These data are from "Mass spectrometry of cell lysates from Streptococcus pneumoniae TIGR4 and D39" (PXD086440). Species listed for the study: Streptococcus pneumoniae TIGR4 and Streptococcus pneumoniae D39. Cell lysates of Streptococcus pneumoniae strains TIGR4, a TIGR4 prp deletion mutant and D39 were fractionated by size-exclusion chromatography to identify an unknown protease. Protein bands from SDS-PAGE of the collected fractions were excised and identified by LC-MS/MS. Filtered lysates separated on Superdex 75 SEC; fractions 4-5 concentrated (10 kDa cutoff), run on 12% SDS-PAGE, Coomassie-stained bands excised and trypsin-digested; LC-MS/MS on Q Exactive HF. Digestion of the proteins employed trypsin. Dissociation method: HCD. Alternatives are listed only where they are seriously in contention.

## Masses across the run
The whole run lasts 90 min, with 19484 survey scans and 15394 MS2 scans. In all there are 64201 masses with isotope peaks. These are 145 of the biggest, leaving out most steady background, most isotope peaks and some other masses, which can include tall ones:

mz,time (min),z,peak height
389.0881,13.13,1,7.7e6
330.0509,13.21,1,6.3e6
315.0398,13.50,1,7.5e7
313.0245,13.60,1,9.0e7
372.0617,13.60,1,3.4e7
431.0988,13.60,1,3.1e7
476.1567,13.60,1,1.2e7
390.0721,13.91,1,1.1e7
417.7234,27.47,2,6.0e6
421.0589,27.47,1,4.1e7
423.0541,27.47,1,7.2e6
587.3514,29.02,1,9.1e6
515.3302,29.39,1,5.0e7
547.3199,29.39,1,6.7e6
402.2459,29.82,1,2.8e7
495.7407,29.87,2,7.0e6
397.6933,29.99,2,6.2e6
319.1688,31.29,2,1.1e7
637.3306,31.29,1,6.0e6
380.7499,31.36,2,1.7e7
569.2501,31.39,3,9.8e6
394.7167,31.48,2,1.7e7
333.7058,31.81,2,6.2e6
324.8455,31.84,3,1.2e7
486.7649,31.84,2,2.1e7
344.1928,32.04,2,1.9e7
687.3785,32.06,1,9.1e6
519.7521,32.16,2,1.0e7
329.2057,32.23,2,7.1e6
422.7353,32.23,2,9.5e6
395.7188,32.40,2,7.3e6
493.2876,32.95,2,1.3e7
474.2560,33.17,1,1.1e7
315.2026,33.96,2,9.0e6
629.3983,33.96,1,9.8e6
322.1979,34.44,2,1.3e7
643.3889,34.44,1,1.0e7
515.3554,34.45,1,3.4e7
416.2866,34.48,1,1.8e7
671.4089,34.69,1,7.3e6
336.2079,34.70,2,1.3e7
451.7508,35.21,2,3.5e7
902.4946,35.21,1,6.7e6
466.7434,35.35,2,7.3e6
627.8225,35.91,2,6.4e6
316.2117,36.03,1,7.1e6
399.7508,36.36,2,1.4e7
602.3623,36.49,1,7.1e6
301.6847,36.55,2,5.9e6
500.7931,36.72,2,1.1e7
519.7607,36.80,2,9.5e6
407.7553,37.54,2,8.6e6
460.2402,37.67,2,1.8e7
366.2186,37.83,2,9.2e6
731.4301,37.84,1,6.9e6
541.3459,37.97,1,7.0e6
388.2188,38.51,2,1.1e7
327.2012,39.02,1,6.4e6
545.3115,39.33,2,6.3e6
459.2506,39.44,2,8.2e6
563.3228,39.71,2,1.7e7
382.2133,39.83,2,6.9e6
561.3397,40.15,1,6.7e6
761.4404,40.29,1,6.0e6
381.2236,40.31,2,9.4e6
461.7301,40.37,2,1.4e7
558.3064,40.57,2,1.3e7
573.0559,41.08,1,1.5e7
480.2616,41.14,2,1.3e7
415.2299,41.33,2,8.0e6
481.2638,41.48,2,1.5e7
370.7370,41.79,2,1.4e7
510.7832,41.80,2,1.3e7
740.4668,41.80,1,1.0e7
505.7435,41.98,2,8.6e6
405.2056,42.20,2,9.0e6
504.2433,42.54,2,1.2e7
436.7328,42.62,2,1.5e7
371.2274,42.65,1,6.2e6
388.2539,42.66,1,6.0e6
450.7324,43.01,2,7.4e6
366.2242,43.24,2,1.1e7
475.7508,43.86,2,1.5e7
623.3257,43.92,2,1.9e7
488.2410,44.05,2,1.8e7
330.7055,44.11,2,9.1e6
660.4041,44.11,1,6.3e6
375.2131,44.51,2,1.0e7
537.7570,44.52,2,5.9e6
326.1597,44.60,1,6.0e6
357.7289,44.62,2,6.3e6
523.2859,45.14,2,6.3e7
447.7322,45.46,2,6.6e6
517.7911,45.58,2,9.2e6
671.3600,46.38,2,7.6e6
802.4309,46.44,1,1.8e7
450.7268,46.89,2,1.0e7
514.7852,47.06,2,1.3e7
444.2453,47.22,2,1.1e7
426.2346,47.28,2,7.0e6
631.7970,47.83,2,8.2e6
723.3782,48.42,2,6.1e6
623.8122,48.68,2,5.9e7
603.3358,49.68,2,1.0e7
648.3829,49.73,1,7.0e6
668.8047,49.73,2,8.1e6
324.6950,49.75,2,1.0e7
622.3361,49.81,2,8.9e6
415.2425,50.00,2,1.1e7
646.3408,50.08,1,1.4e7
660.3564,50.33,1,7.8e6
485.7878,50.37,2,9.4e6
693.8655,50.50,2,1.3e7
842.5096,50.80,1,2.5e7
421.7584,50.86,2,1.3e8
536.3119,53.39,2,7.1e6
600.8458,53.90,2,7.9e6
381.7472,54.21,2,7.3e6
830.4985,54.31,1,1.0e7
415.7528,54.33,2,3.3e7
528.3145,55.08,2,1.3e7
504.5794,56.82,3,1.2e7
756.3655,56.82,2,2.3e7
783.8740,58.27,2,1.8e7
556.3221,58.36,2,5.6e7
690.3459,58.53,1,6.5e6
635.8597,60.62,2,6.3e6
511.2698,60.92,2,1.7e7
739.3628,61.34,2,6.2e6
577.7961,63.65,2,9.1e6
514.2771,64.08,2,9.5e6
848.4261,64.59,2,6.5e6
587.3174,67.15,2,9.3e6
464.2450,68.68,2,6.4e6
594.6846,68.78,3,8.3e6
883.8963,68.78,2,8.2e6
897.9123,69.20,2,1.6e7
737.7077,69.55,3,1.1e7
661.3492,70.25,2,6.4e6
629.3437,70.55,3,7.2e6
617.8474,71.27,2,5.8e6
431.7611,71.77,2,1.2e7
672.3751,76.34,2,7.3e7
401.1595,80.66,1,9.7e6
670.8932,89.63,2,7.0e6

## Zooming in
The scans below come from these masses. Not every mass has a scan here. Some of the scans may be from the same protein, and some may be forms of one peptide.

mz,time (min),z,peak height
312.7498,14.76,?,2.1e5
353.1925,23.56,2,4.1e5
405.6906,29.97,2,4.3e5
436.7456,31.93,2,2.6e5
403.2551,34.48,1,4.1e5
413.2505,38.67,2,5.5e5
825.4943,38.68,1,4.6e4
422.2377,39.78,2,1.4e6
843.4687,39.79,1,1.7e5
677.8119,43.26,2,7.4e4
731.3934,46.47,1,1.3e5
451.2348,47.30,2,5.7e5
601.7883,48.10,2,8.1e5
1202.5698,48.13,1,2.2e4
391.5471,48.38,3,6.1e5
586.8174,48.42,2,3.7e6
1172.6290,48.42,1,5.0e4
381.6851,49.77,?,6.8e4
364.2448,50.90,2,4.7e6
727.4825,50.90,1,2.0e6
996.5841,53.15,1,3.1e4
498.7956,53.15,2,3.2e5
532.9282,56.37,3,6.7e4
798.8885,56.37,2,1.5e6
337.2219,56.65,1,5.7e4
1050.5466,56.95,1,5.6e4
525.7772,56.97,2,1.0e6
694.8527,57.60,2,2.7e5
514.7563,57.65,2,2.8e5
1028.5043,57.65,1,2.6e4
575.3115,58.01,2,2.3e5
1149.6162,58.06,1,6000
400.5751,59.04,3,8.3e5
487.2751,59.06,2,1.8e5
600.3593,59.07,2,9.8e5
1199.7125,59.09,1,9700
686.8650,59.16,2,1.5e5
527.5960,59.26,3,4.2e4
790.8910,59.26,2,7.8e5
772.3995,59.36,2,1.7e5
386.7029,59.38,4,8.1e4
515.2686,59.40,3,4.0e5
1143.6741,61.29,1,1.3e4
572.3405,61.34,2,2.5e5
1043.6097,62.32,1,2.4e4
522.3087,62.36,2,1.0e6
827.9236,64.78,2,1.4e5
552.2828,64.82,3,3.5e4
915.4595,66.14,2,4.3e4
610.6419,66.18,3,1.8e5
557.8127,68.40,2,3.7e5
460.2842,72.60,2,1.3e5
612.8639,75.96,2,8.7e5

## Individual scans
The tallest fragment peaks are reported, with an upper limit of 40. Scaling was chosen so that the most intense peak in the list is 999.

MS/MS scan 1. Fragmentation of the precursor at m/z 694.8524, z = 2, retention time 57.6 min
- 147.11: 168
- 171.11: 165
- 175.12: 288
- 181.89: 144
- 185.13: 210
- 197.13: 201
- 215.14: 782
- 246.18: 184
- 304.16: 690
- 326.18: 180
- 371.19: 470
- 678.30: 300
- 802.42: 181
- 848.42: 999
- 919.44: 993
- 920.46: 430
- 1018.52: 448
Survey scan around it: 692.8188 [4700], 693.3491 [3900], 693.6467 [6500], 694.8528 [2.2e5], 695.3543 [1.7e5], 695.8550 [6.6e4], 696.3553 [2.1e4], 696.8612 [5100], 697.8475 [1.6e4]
Sequence: ADLAVAGISATDER
Confidence: 90%
Runners-up: none
Ions assigned: 171.11 = internal AV; 175.12 = y1; 185.13 = internal LA; 304.16 = y2; 371.19 = b4; 678.30 = y6; 848.42 = y8; 919.44 = y9; 1018.52 = y10

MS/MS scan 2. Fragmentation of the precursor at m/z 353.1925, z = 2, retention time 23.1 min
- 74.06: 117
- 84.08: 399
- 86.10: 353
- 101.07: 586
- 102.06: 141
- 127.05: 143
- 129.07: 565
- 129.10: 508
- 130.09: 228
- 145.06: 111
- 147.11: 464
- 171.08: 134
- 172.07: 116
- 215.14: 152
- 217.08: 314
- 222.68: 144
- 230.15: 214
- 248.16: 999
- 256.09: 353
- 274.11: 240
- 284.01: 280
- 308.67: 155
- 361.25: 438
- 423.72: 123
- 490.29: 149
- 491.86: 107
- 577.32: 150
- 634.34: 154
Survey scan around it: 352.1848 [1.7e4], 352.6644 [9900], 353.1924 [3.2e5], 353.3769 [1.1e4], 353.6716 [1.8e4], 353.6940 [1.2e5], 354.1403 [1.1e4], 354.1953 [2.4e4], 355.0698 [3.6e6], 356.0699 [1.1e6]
Sequence: AGSEITK
Confidence: 99%
Runners-up: none
Ions assigned: 74.06 = T immonium; 84.08 = K-17 immonium; 86.10 = L/I immonium; 101.07 = a2; 102.06 = E immonium; 127.05 = internal GS-18; 129.07 = b2; 129.10 = y1-18; 130.09 = y1-17; 145.06 = internal GS; 147.11 = y1; 217.08 = internal SE; 230.15 = y2-18; 248.16 = y2; 256.09 = internal GSE-18; 274.11 = internal GSE; 308.67 = y6-18^2; 361.25 = y3; 490.29 = y4; 577.32 = y5; 634.34 = y6

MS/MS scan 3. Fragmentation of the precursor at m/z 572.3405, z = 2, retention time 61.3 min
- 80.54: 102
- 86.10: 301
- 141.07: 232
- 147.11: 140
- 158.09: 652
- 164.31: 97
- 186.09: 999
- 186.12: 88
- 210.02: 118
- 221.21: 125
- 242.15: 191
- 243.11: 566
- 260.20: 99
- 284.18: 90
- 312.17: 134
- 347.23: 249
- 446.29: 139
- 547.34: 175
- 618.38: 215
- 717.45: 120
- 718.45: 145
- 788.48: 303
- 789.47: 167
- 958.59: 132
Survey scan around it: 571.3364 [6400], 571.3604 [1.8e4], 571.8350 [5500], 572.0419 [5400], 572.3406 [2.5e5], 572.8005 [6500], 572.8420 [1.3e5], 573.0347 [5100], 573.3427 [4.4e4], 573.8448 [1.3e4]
Sequence: NAGLAVATVSLK
Confidence: 99%
Runners-up: none
Ions assigned: 86.10 = L/I immonium; 147.11 = y1; 158.09 = a2; 186.09 = b2; 242.15 = internal AGL; 243.11 = b3; 260.20 = y2; 347.23 = y3; 446.29 = y4; 547.34 = y5; 618.38 = y6; 717.45 = y7; 788.48 = y8; 958.59 = y10

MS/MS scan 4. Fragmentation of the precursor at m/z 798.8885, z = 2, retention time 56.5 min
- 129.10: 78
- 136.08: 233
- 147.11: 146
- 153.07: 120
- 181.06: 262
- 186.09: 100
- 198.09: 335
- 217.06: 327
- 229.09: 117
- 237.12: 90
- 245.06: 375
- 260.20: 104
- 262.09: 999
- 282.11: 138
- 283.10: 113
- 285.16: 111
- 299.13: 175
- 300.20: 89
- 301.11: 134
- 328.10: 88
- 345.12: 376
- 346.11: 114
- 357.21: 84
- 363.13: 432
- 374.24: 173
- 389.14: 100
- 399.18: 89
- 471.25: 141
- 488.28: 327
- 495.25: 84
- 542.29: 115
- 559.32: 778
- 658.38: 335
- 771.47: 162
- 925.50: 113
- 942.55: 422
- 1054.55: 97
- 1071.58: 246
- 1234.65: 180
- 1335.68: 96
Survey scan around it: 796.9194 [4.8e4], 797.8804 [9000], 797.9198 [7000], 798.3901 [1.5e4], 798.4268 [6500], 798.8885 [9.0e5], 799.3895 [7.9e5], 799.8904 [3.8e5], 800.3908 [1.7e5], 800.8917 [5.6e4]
Sequence: M(+15.99)NTYEGNLVANNIK
Confidence: 99%
Runners-up: none
Ions assigned: 129.10 = y1-18; 136.08 = Y immonium; 147.11 = y1; 186.09 = internal AN; 198.09 = b2-64; 229.09 = internal NN; 245.06 = b2-17; 260.20 = y2; 262.09 = b2; 299.13 = b3-64; 345.12 = b3-18; 346.11 = b3-17; 357.21 = y3-17; 363.13 = b3; 374.24 = y3; 471.25 = y4-17; 488.28 = y4; 542.29 = y5-17; 559.32 = y5; 658.38 = y6; 771.47 = y7; 925.50 = y9-17; 942.55 = y9; 1054.55 = y10-17; 1071.58 = y10; 1234.65 = y11; 1335.68 = y12

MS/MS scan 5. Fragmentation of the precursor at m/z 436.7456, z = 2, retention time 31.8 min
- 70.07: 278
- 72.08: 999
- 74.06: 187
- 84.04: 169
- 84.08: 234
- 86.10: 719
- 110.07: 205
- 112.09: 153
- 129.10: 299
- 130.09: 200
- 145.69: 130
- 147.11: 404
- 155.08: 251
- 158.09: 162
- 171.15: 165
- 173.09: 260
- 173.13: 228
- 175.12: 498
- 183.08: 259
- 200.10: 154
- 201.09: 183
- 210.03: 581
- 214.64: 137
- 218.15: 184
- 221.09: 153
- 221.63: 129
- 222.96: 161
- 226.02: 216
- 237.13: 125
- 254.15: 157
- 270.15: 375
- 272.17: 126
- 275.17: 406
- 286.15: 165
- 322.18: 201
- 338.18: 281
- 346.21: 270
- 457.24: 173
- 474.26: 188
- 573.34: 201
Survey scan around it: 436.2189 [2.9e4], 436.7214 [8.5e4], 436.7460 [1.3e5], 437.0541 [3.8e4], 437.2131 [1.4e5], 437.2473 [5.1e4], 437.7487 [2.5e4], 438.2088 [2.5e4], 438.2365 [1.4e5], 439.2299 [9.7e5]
Sequence: EAVVQAQK
Confidence: 99%
Runners-up: none
Ions assigned: 72.08 = V immonium; 84.04 = E-18 immonium; 84.08 = K-17 immonium; 129.10 = y1-18; 130.09 = y1-17; 147.11 = y1; 173.09 = a2; 183.08 = b2-18; 201.09 = b2; 275.17 = y2; 346.21 = y3; 457.24 = y4-17; 474.26 = y4; 573.34 = y5

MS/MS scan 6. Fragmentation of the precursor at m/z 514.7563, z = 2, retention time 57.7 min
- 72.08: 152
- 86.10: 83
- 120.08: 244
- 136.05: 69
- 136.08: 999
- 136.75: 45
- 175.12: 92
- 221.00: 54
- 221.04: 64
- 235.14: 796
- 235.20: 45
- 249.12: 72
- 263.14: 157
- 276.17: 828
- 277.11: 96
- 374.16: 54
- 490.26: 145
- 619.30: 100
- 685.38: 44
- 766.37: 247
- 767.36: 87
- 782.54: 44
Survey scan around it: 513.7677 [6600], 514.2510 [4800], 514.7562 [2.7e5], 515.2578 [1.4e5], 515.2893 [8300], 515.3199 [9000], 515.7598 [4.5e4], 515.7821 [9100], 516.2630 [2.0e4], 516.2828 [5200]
Sequence: YVFEVDTR
Confidence: 99%
Runners-up: none
Ions assigned: 72.08 = V immonium; 120.08 = F immonium; 136.08 = Y immonium; 175.12 = y1; 235.14 = a2; 263.14 = b2; 276.17 = y2; 374.16 = y3-17; 490.26 = y4; 619.30 = y5; 766.37 = y6

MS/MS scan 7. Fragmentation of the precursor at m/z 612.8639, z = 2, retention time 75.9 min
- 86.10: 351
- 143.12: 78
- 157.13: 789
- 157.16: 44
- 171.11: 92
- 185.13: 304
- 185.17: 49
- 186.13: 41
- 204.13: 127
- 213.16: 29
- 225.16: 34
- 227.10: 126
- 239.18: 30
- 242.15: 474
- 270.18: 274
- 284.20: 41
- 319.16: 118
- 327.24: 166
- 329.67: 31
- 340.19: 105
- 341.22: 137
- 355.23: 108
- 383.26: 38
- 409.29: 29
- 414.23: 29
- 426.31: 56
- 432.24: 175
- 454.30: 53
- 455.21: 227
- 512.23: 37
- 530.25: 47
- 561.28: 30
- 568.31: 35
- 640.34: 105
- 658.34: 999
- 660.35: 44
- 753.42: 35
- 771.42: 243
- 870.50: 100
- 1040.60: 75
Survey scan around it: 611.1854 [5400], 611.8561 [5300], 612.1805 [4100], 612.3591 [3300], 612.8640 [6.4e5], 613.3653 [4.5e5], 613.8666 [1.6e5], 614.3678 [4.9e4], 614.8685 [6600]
Sequence: none found

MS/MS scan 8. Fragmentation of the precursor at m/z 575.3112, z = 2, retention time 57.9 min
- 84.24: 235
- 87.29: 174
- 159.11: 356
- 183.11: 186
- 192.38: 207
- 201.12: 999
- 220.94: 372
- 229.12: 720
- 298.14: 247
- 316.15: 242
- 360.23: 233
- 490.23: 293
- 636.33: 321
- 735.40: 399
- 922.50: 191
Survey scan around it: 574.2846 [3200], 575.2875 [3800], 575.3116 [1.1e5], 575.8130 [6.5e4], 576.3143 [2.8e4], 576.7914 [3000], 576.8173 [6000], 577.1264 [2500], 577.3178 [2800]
Sequence: VESVVFENVK
Confidence: 99%
Runners-up: none
Ions assigned: 201.12 = a2; 229.12 = b2; 298.14 = b3-18; 316.15 = b3; 360.23 = y3; 636.33 = y5; 735.40 = y6

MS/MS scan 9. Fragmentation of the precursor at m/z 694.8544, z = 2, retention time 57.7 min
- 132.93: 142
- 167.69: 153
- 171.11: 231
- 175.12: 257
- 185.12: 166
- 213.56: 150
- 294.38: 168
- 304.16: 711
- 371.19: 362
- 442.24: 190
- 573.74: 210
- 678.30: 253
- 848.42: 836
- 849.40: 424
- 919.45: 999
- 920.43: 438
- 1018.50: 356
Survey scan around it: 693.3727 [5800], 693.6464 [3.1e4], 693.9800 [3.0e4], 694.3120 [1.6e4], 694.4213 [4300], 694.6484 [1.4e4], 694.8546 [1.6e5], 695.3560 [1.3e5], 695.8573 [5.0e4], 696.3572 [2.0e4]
Same precursor as scan 1 and at about the same time. Shared peaks include that scan's b4, y1, y2, y6, y8, y9 and y10.
Sequence: ADLAVAGISATDER
Confidence: 90%
Runners-up: none
Ions assigned: 171.11 = internal AV; 175.12 = y1; 304.16 = y2; 371.19 = b4; 678.30 = y6; 848.42 = y8; 919.45 = y9; 1018.50 = y10

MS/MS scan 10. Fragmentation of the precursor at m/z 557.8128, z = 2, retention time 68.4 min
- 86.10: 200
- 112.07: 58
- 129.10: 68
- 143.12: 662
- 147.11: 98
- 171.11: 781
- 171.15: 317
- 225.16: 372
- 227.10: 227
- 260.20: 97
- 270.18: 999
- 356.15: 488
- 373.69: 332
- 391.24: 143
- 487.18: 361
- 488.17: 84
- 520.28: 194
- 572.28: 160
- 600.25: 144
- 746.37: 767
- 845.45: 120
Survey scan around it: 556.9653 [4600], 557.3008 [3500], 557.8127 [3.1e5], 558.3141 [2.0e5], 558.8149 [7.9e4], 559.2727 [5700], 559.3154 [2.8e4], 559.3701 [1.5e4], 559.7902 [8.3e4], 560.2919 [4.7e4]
Sequence: GLVVPEEMLK
Confidence: 99%
Runners-up: none
Ions assigned: 86.10 = L/I immonium; 129.10 = y1-18; 143.12 = a2; 147.11 = y1; 171.11 = b2; 227.10 = internal PE; 260.20 = y2; 270.18 = b3; 356.15 = internal PEE; 373.69 = y6^2; 520.28 = y4; 746.37 = y6; 845.45 = y7

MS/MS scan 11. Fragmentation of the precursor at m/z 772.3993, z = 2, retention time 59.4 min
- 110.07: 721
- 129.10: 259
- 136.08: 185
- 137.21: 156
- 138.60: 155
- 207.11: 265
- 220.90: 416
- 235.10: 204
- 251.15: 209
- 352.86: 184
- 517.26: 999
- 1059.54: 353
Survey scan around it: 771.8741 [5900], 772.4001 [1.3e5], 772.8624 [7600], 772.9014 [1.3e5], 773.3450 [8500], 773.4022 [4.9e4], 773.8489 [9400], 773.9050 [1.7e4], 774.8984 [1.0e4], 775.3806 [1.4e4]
Sequence: AYIHWDKLPEGSK
Confidence: 90%
Runners-up: none
Ions assigned: 110.07 = H immonium; 129.10 = y1-18; 136.08 = Y immonium; 207.11 = a2; 235.10 = b2; 251.15 = internal IH; 517.26 = y5; 1059.54 = y9

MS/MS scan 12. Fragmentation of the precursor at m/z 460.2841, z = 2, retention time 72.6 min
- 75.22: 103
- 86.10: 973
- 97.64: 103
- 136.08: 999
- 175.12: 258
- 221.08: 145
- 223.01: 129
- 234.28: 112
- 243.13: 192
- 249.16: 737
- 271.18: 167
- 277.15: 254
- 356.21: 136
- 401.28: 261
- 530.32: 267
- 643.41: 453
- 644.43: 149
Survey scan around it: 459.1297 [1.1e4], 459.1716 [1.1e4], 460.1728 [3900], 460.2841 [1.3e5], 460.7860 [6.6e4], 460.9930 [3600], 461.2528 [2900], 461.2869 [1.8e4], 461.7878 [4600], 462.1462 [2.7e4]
Sequence: LYIELLR
Confidence: 65%
Runners-up: LYIEILR (5%); something unlisted (30%)
I/L variants: identical fragment masses.
Ions assigned (best match): 86.10 = L/I immonium; 136.08 = Y immonium; 175.12 = y1; 249.16 = a2; 271.18 = y2-17; 277.15 = b2; 401.28 = y3; 643.41 = y5

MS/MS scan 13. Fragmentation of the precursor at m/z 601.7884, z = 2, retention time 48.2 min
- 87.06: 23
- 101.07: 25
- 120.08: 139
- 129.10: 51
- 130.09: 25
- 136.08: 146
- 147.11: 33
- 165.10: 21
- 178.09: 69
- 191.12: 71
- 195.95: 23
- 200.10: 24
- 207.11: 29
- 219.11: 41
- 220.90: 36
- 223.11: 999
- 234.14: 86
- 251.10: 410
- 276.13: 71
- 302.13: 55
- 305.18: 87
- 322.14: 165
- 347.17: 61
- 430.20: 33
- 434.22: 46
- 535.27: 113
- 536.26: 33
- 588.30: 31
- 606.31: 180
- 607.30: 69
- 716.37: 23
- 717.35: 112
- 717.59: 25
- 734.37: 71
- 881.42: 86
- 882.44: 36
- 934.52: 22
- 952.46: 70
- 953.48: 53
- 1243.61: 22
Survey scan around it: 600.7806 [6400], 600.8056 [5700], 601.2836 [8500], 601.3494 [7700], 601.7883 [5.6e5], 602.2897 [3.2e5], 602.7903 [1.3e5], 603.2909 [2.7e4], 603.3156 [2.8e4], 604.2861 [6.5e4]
Sequence: SYAFQATEASK
Confidence: 99%
Runners-up: none
Ions assigned: 101.07 = Q immonium; 120.08 = F immonium; 129.10 = y1-18; 130.09 = y1-17; 136.08 = Y immonium; 147.11 = y1; 191.12 = internal AF-28; 200.10 = internal QA; 219.11 = internal AF; 223.11 = a2; 234.14 = y2; 251.10 = b2; 276.13 = internal FQ; 302.13 = internal ATE; 305.18 = y3; 322.14 = b3; 434.22 = y4; 535.27 = y5; 588.30 = y6-18; 606.31 = y6; 734.37 = y7; 952.46 = y9

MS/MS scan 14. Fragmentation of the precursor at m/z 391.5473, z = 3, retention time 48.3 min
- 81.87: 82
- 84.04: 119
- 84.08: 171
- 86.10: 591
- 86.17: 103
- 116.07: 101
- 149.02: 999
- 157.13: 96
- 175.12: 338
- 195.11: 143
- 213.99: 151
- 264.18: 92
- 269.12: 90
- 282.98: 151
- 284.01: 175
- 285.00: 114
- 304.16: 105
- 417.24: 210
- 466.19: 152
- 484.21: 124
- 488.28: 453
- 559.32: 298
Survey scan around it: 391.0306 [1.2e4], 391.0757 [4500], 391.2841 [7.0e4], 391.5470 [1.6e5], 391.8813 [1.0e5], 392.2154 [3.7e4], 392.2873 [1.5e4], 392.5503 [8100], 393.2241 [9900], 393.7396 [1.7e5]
Sequence: KEDQIAALER
Confidence: 99%
Runners-up: none
Ions assigned: 84.04 = E-18 immonium; 84.08 = K-17 immonium; 86.10 = L/I immonium; 175.12 = y1; 304.16 = y2; 417.24 = y3; 484.21 = b4-17; 488.28 = y4; 559.32 = y5

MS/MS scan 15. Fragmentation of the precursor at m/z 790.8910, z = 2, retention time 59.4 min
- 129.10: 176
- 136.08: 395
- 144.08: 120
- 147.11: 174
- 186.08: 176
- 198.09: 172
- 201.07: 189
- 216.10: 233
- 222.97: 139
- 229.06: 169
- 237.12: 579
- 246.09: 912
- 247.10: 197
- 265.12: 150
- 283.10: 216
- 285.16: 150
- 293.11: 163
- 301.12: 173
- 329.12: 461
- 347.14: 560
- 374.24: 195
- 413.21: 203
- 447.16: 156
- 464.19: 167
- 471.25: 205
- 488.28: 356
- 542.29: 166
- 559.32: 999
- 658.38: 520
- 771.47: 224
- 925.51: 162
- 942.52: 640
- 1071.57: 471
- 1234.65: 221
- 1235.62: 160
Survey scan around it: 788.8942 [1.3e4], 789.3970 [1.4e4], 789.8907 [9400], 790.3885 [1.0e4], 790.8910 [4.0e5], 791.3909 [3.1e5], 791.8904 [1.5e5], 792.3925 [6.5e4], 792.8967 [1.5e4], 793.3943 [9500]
Against scan 4, the neutral mass is about 16.00 Da lighter. Shared peaks include scan 4's y1, y3, y4, y5, y6, y7, y10 and y11. Moved by the same mass: that scan's b2 to 246.09, b3 to 347.14.
Sequence: MNTYEGNLVANNIK
Confidence: 99%
Runners-up: none
Ions assigned: 129.10 = y1-18; 136.08 = Y immonium; 147.11 = y1; 237.12 = internal TY-28; 246.09 = b2; 247.10 = internal TY-18; 265.12 = internal TY; 285.16 = internal GNL; 329.12 = b3-18; 347.14 = b3; 374.24 = y3; 471.25 = y4-17; 488.28 = y4; 542.29 = y5-17; 559.32 = y5; 658.38 = y6; 771.47 = y7; 925.51 = y9-17; 942.52 = y9; 1071.57 = y10; 1234.65 = y11

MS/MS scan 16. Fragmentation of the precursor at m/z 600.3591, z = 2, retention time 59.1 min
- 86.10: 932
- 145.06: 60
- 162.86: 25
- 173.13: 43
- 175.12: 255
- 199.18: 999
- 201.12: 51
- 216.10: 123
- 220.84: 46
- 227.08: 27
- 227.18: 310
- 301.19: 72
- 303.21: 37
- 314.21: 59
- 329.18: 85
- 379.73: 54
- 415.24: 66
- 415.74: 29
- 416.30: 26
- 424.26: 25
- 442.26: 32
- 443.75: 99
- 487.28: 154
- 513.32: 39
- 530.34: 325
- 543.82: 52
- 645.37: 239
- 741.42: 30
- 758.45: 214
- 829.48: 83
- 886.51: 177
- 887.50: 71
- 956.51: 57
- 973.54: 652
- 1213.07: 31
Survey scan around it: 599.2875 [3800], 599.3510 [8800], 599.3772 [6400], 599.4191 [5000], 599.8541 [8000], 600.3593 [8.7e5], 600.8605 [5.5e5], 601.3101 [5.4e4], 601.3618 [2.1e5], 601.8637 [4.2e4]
Sequence: LLSGALDNLKR
Confidence: 99%
Runners-up: none
Ions assigned: 86.10 = L/I immonium; 145.06 = internal SG; 173.13 = internal LS-28; 175.12 = y1; 199.18 = a2; 201.12 = internal LS; 216.10 = internal SGA; 227.18 = b2; 303.21 = y2; 314.21 = b3; 329.18 = internal LSGA; 379.73 = y6^2; 415.24 = y7^2; 416.30 = y3; 424.26 = b5-18; 442.26 = b5; 443.75 = y8^2; 487.28 = y9^2; 513.32 = y4-17; 530.34 = y4; 543.82 = y10^2; 645.37 = y5; 741.42 = y6-17; 758.45 = y6; 829.48 = y7; 886.51 = y8; 956.51 = y9-17; 973.54 = y9

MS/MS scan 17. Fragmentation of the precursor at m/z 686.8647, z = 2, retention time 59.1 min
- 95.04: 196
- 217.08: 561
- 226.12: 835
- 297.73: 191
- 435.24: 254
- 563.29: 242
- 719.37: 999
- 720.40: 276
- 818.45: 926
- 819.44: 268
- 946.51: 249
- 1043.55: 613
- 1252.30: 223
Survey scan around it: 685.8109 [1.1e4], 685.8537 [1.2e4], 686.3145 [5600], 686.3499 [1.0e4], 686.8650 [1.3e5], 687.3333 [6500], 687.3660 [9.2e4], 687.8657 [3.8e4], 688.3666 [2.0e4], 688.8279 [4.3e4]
Sequence: TDLPQVGVQPYR
Confidence: 99%
Runners-up: none
Ions assigned: 217.08 = b2; 226.12 = internal PQ; 435.24 = y3; 563.29 = y4; 719.37 = y6; 818.45 = y7; 946.51 = y8; 1043.55 = y9

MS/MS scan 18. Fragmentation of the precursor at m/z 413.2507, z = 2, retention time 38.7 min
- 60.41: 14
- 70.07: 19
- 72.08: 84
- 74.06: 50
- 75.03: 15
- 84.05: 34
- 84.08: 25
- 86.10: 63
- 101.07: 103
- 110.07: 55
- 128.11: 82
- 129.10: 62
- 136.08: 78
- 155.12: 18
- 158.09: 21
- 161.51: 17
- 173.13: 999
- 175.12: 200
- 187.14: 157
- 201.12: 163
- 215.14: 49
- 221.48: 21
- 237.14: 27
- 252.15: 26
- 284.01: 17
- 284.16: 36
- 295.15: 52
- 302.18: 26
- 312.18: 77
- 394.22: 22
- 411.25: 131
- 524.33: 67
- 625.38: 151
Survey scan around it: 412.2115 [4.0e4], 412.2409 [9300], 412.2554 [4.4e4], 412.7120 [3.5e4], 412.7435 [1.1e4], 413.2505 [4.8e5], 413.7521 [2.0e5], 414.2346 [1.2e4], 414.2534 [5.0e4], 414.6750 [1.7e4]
Sequence: TVTIVHR
Confidence: 99%
Runners-up: none
Ions assigned: 72.08 = V immonium; 74.06 = a1; 86.10 = L/I immonium; 110.07 = H immonium; 158.09 = y1-17; 173.13 = a2; 175.12 = y1; 201.12 = b2; 237.14 = internal VH; 284.16 = b3-18; 295.15 = y2-17; 312.18 = y2; 394.22 = y3-17; 411.25 = y3; 524.33 = y4; 625.38 = y5

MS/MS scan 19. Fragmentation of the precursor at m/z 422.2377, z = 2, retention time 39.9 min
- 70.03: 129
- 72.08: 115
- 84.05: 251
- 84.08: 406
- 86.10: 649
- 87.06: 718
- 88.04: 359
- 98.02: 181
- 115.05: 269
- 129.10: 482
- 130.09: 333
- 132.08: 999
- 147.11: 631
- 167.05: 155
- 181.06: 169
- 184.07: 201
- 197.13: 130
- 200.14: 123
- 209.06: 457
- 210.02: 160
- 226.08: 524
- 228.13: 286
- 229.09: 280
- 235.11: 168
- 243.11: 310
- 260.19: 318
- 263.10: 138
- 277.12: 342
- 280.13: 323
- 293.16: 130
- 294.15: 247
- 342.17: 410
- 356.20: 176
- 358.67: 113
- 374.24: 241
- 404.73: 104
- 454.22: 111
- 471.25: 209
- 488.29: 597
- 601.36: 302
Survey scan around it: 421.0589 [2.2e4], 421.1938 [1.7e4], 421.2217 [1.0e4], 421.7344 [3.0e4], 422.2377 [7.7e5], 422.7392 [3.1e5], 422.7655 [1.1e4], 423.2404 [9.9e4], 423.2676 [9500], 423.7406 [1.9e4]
Sequence: NQLNNLK
Confidence: 99%
Runners-up: none
Ions assigned: 84.05 = Q-17 immonium; 84.08 = K-17 immonium; 86.10 = L/I immonium; 87.06 = a1; 129.10 = y1-18; 130.09 = y1-17; 147.11 = y1; 226.08 = b2-17; 243.11 = b2; 260.19 = y2; 342.17 = internal LNN; 374.24 = y3; 471.25 = y4-17; 601.36 = y5

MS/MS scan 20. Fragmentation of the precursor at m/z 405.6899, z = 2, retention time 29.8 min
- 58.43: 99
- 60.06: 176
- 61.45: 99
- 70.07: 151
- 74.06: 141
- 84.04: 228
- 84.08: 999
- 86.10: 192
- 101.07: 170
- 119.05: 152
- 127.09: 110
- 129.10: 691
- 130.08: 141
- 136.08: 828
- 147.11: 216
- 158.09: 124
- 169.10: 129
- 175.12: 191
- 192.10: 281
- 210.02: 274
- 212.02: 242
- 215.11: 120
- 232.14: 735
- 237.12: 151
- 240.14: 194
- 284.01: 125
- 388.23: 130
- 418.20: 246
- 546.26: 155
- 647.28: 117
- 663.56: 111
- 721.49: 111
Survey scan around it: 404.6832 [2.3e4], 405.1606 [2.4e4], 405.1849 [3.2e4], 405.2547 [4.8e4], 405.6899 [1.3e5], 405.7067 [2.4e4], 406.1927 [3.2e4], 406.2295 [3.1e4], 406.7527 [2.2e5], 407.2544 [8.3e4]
Sequence: no peptide assigned

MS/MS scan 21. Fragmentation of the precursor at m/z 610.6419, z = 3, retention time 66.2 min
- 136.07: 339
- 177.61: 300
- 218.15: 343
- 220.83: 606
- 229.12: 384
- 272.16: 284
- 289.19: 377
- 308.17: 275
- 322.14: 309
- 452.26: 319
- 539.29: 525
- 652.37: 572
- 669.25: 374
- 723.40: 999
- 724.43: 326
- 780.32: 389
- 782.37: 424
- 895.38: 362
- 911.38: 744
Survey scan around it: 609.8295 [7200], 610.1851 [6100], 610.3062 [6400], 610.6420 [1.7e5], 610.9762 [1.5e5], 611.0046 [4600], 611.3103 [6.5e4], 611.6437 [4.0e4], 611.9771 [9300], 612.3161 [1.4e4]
Sequence: IDAVHMDEPVALSYAAK
Confidence: 99%
Runners-up: none
Ions assigned: 136.07 = Y immonium; 218.15 = y2; 229.12 = b2; 272.16 = a3; 289.19 = y3; 308.17 = internal AVH; 452.26 = y4; 539.29 = y5; 652.37 = y6; 723.40 = y7; 911.38 = b8

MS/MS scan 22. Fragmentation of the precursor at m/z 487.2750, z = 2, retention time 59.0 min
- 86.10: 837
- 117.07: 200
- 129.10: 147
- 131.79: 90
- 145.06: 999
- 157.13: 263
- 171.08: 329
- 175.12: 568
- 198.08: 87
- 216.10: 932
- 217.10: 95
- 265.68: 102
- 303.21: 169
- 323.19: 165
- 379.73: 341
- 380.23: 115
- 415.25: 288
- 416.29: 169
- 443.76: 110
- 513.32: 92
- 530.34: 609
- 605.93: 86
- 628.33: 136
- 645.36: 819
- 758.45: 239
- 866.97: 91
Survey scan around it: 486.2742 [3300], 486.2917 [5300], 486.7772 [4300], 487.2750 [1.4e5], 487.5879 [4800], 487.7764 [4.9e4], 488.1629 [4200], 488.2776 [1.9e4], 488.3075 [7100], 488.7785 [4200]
Compared with scan 16, this peptide measures about 226.17 Da lighter. The two peak together, so the shorter may have broken off the longer in the ion source. Recurring here: that scan's y1, y2, y4, y5, y6, y6^2, y7^2 and y8^2. Moved by the same mass: that scan's b5 to 216.10 (b3 here).
Sequence: SGALDNLKR
Confidence: 99%
Runners-up: none
Ions assigned: 86.10 = L/I immonium; 117.07 = a2; 145.06 = b2; 175.12 = y1; 198.08 = b3-18; 216.10 = b3; 265.68 = y4^2; 303.21 = y2; 323.19 = y5^2; 379.73 = y6^2; 415.25 = y7^2; 416.29 = y3; 443.76 = y8^2; 513.32 = y4-17; 530.34 = y4; 628.33 = y5-17; 645.36 = y5; 758.45 = y6

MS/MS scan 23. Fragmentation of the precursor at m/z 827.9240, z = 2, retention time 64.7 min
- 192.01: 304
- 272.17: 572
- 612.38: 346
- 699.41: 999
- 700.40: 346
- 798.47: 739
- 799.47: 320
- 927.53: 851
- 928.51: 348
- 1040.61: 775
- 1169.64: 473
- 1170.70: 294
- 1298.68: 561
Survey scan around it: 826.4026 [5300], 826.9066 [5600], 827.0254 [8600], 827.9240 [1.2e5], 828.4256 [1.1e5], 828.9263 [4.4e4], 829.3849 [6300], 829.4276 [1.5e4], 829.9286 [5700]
Sequence: GNNAEELEVSGVAIPR
Confidence: 99%
Runners-up: none
Ions assigned: 272.17 = y2; 612.38 = y6; 699.41 = y7; 798.47 = y8; 927.53 = y9; 1040.61 = y10; 1169.64 = y11; 1298.68 = y12

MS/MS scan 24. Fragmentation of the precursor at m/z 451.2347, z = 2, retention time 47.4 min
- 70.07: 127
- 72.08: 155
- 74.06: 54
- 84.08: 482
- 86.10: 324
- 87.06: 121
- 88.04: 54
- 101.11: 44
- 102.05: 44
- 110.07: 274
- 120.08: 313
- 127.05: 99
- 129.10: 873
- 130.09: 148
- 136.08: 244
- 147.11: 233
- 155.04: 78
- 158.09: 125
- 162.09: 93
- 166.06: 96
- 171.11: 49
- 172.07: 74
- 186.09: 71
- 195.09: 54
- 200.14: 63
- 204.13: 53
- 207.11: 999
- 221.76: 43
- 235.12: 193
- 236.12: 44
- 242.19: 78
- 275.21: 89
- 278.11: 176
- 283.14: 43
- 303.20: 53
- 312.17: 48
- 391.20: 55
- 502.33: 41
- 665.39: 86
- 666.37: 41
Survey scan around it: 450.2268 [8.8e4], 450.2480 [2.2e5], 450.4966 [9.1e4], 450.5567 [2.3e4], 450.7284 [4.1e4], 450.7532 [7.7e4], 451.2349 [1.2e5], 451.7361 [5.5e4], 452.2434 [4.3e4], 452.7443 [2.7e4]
Sequence: unknown

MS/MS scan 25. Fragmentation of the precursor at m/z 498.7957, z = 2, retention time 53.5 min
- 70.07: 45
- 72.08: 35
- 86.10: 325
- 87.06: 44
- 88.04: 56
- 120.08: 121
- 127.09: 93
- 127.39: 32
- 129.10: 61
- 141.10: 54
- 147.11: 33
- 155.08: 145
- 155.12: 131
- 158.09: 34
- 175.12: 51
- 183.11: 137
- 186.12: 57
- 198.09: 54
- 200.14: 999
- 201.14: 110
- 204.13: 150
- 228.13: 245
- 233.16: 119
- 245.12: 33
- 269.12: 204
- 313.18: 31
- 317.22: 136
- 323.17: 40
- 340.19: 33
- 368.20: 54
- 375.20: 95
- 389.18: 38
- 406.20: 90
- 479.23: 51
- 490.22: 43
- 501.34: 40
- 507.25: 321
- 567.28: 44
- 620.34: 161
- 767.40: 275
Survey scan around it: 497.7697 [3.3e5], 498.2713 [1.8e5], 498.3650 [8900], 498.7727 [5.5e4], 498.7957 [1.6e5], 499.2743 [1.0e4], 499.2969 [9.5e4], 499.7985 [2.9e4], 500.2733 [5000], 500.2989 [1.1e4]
Sequence: (+26.02)-AGNVQAIIGK
Confidence: 85%
Runners-up: something unlisted (15%)
Ions assigned: 70.07 = a1; 72.08 = V immonium; 86.10 = L/I immonium; 87.06 = N immonium; 127.09 = a2; 129.10 = y1-18; 147.11 = y1; 155.08 = b2; 186.12 = y2-18; 204.13 = y2; 269.12 = b3; 317.22 = y3; 368.20 = b4; 479.23 = b5-17; 501.34 = y5

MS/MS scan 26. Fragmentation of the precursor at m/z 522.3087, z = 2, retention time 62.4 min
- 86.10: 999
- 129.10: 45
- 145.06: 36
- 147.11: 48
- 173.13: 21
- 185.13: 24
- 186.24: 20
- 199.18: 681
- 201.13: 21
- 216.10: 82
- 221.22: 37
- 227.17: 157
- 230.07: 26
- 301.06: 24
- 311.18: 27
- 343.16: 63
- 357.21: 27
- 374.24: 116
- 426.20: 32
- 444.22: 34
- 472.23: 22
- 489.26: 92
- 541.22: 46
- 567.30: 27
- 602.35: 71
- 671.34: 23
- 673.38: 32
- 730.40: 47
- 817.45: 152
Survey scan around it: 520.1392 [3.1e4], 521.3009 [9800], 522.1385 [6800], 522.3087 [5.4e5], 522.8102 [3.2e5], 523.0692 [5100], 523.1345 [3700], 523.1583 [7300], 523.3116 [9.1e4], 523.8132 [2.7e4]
Against scan 16, this peptide measures about 156.10 Da lighter. The peaks in common include scan 16's b2. Shifted by that mass: scan 16's y2 to 147.11 (y1 here), y4 to 374.24 (y3 here), y5 to 489.26 (y4 here), y6 to 602.35 (y5 here), y7 to 673.38 (y6 here).
Sequence: LLSGALDNLK
Confidence: 99%
Runners-up: none
Ions assigned: 86.10 = L/I immonium; 129.10 = y1-18; 145.06 = internal SG; 147.11 = y1; 185.13 = internal AL; 199.18 = a2; 216.10 = internal SGA; 227.17 = b2; 230.07 = internal DN; 343.16 = internal LDN; 357.21 = y3-17; 374.24 = y3; 489.26 = y4; 602.35 = y5; 673.38 = y6; 730.40 = y7; 817.45 = y8

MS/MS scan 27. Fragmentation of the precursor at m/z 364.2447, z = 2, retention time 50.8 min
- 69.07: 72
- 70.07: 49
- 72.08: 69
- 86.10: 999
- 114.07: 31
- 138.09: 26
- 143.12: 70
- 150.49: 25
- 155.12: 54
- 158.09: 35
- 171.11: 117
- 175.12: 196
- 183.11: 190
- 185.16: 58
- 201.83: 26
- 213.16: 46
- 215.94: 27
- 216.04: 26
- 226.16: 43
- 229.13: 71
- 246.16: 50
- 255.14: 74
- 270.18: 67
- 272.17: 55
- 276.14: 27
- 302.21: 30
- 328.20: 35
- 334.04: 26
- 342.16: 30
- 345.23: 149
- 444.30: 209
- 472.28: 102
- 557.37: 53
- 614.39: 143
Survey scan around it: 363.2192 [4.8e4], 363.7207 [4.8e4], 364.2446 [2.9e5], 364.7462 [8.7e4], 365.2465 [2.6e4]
Sequence: IGIVVAR
Confidence: 99%
Runners-up: none
Ions assigned: 72.08 = V immonium; 86.10 = L/I immonium; 143.12 = a2; 158.09 = y1-17; 171.11 = b2; 175.12 = y1; 213.16 = internal IV; 229.13 = y2-17; 246.16 = y2; 270.18 = internal GIV; 328.20 = y3-17; 345.23 = y3; 444.30 = y4; 557.37 = y5; 614.39 = y6

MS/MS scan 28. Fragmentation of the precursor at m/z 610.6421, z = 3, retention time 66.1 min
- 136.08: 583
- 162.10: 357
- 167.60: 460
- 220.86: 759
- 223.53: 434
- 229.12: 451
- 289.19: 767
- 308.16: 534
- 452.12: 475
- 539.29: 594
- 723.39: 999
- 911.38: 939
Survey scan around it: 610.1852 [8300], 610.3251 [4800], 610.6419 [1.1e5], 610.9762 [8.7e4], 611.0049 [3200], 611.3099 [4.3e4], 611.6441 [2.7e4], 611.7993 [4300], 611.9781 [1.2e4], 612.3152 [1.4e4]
The same precursor as scan 21 and at about the same time. The peaks in common include scan 21's b2, b8, y3, y5 and y7.
Sequence: IDAVHMDEPVALSYAAK
Confidence: 90%
Runners-up: none
Ions assigned: 136.08 = Y immonium; 229.12 = b2; 289.19 = y3; 539.29 = y5; 723.39 = y7; 911.38 = b8

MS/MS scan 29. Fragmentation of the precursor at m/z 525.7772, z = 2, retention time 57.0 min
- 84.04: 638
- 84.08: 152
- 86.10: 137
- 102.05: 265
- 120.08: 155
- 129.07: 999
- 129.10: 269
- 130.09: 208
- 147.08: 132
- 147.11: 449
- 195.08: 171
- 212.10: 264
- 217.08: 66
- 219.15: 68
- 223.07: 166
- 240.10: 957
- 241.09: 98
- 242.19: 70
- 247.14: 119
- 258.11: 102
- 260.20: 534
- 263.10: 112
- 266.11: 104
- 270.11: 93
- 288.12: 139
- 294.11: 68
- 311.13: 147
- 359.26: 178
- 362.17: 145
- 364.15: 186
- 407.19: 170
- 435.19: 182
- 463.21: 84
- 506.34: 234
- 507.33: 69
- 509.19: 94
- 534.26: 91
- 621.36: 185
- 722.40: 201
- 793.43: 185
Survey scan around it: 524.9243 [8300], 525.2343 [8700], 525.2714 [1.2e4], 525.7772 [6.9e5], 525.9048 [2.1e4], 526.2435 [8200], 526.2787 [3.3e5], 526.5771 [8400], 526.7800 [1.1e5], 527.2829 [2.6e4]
Sequence: EQATDFVLK
Confidence: 99%
Runners-up: none
Ions assigned: 84.04 = E-18 immonium; 84.08 = K-17 immonium; 86.10 = L/I immonium; 102.05 = a1; 120.08 = F immonium; 129.10 = y1-18; 130.09 = y1-17; 147.11 = y1; 217.08 = internal TD; 219.15 = internal FV-28; 240.10 = b2-18; 242.19 = y2-18; 247.14 = internal FV; 258.11 = b2; 260.20 = y2; 263.10 = internal DF; 270.11 = internal ATD-18; 288.12 = internal ATD; 311.13 = b3-18; 359.26 = y3; 362.17 = internal DFV; 364.15 = internal TDF; 435.19 = internal ATDF; 506.34 = y4; 621.36 = y5; 722.40 = y6

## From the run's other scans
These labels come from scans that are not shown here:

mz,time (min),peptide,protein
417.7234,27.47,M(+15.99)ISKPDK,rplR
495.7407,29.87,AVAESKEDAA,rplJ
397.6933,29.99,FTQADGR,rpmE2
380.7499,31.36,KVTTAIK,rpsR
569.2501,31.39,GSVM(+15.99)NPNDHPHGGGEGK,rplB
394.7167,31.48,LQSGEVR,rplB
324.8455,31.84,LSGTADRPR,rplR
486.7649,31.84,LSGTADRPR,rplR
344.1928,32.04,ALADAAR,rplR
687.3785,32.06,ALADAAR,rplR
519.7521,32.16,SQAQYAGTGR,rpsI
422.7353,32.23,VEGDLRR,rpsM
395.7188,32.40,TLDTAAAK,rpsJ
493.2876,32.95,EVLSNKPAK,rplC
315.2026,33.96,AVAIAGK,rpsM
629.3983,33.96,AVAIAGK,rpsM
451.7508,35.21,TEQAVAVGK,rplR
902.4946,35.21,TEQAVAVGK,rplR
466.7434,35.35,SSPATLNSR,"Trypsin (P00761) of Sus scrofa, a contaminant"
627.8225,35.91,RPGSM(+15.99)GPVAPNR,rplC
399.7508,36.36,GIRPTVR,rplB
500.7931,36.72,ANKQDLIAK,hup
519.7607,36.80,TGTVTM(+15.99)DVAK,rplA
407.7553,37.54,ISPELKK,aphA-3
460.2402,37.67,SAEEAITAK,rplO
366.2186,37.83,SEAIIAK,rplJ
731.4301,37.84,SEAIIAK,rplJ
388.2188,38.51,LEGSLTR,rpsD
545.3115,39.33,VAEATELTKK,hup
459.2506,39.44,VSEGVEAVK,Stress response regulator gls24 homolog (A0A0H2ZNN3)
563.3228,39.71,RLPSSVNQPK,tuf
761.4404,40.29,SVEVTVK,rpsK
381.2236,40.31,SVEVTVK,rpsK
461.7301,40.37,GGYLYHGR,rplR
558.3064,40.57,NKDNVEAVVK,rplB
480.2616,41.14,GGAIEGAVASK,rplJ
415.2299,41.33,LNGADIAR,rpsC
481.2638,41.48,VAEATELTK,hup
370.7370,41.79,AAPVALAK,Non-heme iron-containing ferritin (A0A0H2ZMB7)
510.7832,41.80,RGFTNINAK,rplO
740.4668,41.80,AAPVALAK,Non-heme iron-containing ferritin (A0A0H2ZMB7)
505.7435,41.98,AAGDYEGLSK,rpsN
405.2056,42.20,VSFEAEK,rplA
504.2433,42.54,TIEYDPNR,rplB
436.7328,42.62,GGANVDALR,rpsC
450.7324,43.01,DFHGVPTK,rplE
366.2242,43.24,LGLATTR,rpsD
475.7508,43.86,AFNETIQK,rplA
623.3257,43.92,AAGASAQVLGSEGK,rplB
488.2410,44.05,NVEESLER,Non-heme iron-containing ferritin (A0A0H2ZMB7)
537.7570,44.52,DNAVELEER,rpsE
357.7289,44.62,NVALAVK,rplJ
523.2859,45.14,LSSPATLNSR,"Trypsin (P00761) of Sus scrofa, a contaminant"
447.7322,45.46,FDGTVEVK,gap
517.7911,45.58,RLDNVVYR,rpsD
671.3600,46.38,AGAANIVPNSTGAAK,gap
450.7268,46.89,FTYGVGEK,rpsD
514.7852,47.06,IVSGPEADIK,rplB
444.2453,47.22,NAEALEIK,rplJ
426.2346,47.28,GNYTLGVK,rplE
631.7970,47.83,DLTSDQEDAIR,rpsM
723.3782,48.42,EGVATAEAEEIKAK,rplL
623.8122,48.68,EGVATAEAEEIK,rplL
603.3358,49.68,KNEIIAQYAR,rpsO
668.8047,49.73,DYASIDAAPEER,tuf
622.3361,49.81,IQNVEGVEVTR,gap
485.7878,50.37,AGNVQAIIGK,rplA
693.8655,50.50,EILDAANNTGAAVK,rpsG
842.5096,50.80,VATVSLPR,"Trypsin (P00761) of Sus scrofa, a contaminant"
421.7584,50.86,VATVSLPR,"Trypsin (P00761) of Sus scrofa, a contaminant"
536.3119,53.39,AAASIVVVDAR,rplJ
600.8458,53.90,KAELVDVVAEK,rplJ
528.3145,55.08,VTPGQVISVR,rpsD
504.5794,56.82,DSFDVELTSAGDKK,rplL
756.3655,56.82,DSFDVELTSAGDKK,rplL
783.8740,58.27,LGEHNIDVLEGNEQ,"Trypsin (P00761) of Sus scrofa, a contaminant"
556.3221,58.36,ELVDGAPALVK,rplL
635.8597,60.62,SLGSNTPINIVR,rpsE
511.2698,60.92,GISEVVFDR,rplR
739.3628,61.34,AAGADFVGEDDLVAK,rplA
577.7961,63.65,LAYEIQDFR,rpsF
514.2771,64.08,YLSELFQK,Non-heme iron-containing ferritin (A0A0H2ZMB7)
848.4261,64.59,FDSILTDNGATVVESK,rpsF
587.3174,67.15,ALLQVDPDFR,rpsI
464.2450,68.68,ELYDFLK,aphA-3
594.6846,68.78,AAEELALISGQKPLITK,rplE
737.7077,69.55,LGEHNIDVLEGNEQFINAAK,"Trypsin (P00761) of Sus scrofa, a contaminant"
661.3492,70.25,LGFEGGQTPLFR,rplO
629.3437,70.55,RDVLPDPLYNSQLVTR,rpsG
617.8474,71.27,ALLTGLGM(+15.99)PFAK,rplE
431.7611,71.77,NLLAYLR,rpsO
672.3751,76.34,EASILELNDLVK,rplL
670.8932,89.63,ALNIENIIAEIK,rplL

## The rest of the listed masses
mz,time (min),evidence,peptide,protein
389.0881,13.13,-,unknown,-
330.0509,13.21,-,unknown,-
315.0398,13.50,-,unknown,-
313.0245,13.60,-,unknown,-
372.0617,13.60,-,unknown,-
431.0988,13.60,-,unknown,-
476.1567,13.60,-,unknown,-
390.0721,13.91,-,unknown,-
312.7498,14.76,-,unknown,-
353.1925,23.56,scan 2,AGSEITK,"PTS system, mannose/fructose/sorbose family protein, IID component (A0A0H2ZQN6)"
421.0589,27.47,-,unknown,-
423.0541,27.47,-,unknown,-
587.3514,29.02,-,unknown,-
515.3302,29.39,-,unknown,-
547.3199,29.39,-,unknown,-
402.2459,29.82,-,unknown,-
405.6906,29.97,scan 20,unknown,-
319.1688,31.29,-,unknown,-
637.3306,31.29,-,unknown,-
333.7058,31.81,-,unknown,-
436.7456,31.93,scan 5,EAVVQAQK,yidC2
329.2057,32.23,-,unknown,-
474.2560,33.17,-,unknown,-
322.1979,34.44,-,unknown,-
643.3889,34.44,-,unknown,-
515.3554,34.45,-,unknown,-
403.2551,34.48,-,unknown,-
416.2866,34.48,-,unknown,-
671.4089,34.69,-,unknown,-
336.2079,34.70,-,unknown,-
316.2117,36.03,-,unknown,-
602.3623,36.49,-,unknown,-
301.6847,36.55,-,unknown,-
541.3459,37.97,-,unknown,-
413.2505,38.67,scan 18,TVTIVHR,trxB
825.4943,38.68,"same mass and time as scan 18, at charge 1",TVTIVHR,trxB
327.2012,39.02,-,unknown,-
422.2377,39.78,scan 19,NQLNNLK,Exported hydrophilic protein (A0A0H2ZQC9)
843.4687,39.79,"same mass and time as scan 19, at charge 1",NQLNNLK,Exported hydrophilic protein (A0A0H2ZQC9)
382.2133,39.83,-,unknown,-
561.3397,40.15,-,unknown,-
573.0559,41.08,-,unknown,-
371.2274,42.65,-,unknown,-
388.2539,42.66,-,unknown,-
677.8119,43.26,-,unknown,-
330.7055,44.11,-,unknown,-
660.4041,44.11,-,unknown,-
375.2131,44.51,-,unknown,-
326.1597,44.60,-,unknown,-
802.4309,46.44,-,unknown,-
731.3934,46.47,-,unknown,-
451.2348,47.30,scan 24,unknown,-
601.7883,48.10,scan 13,SYAFQATEASK,Exported hydrophilic protein (A0A0H2ZQC9)
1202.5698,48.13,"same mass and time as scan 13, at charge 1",SYAFQATEASK,Exported hydrophilic protein (A0A0H2ZQC9)
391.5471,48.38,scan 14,KEDQIAALER,"PTS system, mannose/fructose/sorbose family protein, IID component (A0A0H2ZQN6)"
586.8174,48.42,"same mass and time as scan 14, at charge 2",KEDQIAALER,"PTS system, mannose/fructose/sorbose family protein, IID component (A0A0H2ZQN6)"
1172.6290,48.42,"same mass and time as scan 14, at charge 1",KEDQIAALER,"PTS system, mannose/fructose/sorbose family protein, IID component (A0A0H2ZQN6)"
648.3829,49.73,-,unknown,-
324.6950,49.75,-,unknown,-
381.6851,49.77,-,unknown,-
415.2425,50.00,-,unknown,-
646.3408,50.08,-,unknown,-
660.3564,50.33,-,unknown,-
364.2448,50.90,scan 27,IGIVVAR,ribH
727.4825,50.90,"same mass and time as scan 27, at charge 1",IGIVVAR,ribH
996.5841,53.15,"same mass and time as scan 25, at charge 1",(+26.02)-AGNVQAIIGK,rplA
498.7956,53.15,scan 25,(+26.02)-AGNVQAIIGK,rplA
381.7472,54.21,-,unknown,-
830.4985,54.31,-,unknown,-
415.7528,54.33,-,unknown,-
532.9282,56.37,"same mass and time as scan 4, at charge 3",M(+15.99)NTYEGNLVANNIK,ribH
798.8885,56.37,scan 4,M(+15.99)NTYEGNLVANNIK,ribH
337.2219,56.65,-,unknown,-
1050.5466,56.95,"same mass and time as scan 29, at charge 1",EQATDFVLK,Exported hydrophilic protein (A0A0H2ZQC9)
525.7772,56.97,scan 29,EQATDFVLK,Exported hydrophilic protein (A0A0H2ZQC9)
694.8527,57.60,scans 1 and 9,ADLAVAGISATDER,"Amino acid ABC transporter, amino acid-binding protein (A0A0H2UQR1)"
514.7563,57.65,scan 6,YVFEVDTR,rplW
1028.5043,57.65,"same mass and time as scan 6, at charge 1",YVFEVDTR,rplW
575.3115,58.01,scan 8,VESVVFENVK,trxB
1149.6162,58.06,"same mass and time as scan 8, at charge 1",VESVVFENVK,trxB
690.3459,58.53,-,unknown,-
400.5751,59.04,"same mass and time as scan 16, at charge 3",LLSGALDNLKR,ribH
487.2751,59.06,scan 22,SGALDNLKR,ribH
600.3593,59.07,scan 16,LLSGALDNLKR,ribH
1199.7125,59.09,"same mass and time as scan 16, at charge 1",LLSGALDNLKR,ribH
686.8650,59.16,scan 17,TDLPQVGVQPYR,lytA
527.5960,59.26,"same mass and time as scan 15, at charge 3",MNTYEGNLVANNIK,ribH
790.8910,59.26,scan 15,MNTYEGNLVANNIK,ribH
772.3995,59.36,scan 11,AYIHWDKLPEGSK,"PTS system, mannose/fructose/sorbose family protein, IID component (A0A0H2ZQN6)"
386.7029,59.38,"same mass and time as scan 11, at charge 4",AYIHWDKLPEGSK,"PTS system, mannose/fructose/sorbose family protein, IID component (A0A0H2ZQN6)"
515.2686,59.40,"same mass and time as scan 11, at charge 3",AYIHWDKLPEGSK,"PTS system, mannose/fructose/sorbose family protein, IID component (A0A0H2ZQN6)"
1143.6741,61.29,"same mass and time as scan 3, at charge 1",NAGLAVATVSLK,"Amino acid ABC transporter, amino acid-binding protein (A0A0H2UQR1)"
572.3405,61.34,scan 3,NAGLAVATVSLK,"Amino acid ABC transporter, amino acid-binding protein (A0A0H2UQR1)"
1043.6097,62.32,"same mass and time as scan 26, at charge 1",LLSGALDNLK,ribH
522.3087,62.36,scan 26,LLSGALDNLK,ribH
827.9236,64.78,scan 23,GNNAEELEVSGVAIPR,hprK
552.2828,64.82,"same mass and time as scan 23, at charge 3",GNNAEELEVSGVAIPR,hprK
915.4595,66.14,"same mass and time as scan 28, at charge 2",IDAVHMDEPVALSYAAK,"Amino acid ABC transporter, amino acid-binding protein (A0A0H2UQR1)"
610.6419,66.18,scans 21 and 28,IDAVHMDEPVALSYAAK,"Amino acid ABC transporter, amino acid-binding protein (A0A0H2UQR1)"
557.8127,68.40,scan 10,GLVVPEEMLK,hprK
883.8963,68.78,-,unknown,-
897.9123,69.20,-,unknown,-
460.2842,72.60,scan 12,LYIELLR (uncertain),"lytA, if the peptide is right"
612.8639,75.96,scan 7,unknown,-
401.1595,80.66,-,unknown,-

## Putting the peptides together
- Scans 1, 3, 9, 21 and 28: 3 peptides of Amino acid ABC transporter, amino acid-binding protein (SP_1394, A0A0H2UQR1). These scans cover residues 103-116 and 193-221 of its 271 residues.
- Scans 2, 11 and 14: 3 peptides of PTS system, mannose/fructose/sorbose family protein, IID component (SPD_0262, A0A0H2ZQN6). These scans cover residues 51-60, 165-171 and 218-230 of its 303 residues.
- Scans 4, 15, 16, 22, 26 and 27: 5 peptides of 6,7-dimethyl-8-ribityllumazine synthase (ribH, Q04MR3). These scans cover residues 1-21 and 30-40 of its 155 residues.
- Scans 8 and 18: 2 peptides of Thioredoxin reductase (trxB, A0A0H2ZQI7). These scans cover residues 165-171 and 208-217 of its 303 residues.
- Scans 10 and 23: 2 peptides of HPr kinase/phosphorylase (hprK, Q04JT7). These scans cover residues 91-100 and 245-260 of its 311 residues.
- Scans 13, 19 and 29: 3 peptides of Exported hydrophilic protein (SPD_1241, A0A0H2ZQC9). These scans cover residues 60-68 and 89-106 of its 129 residues.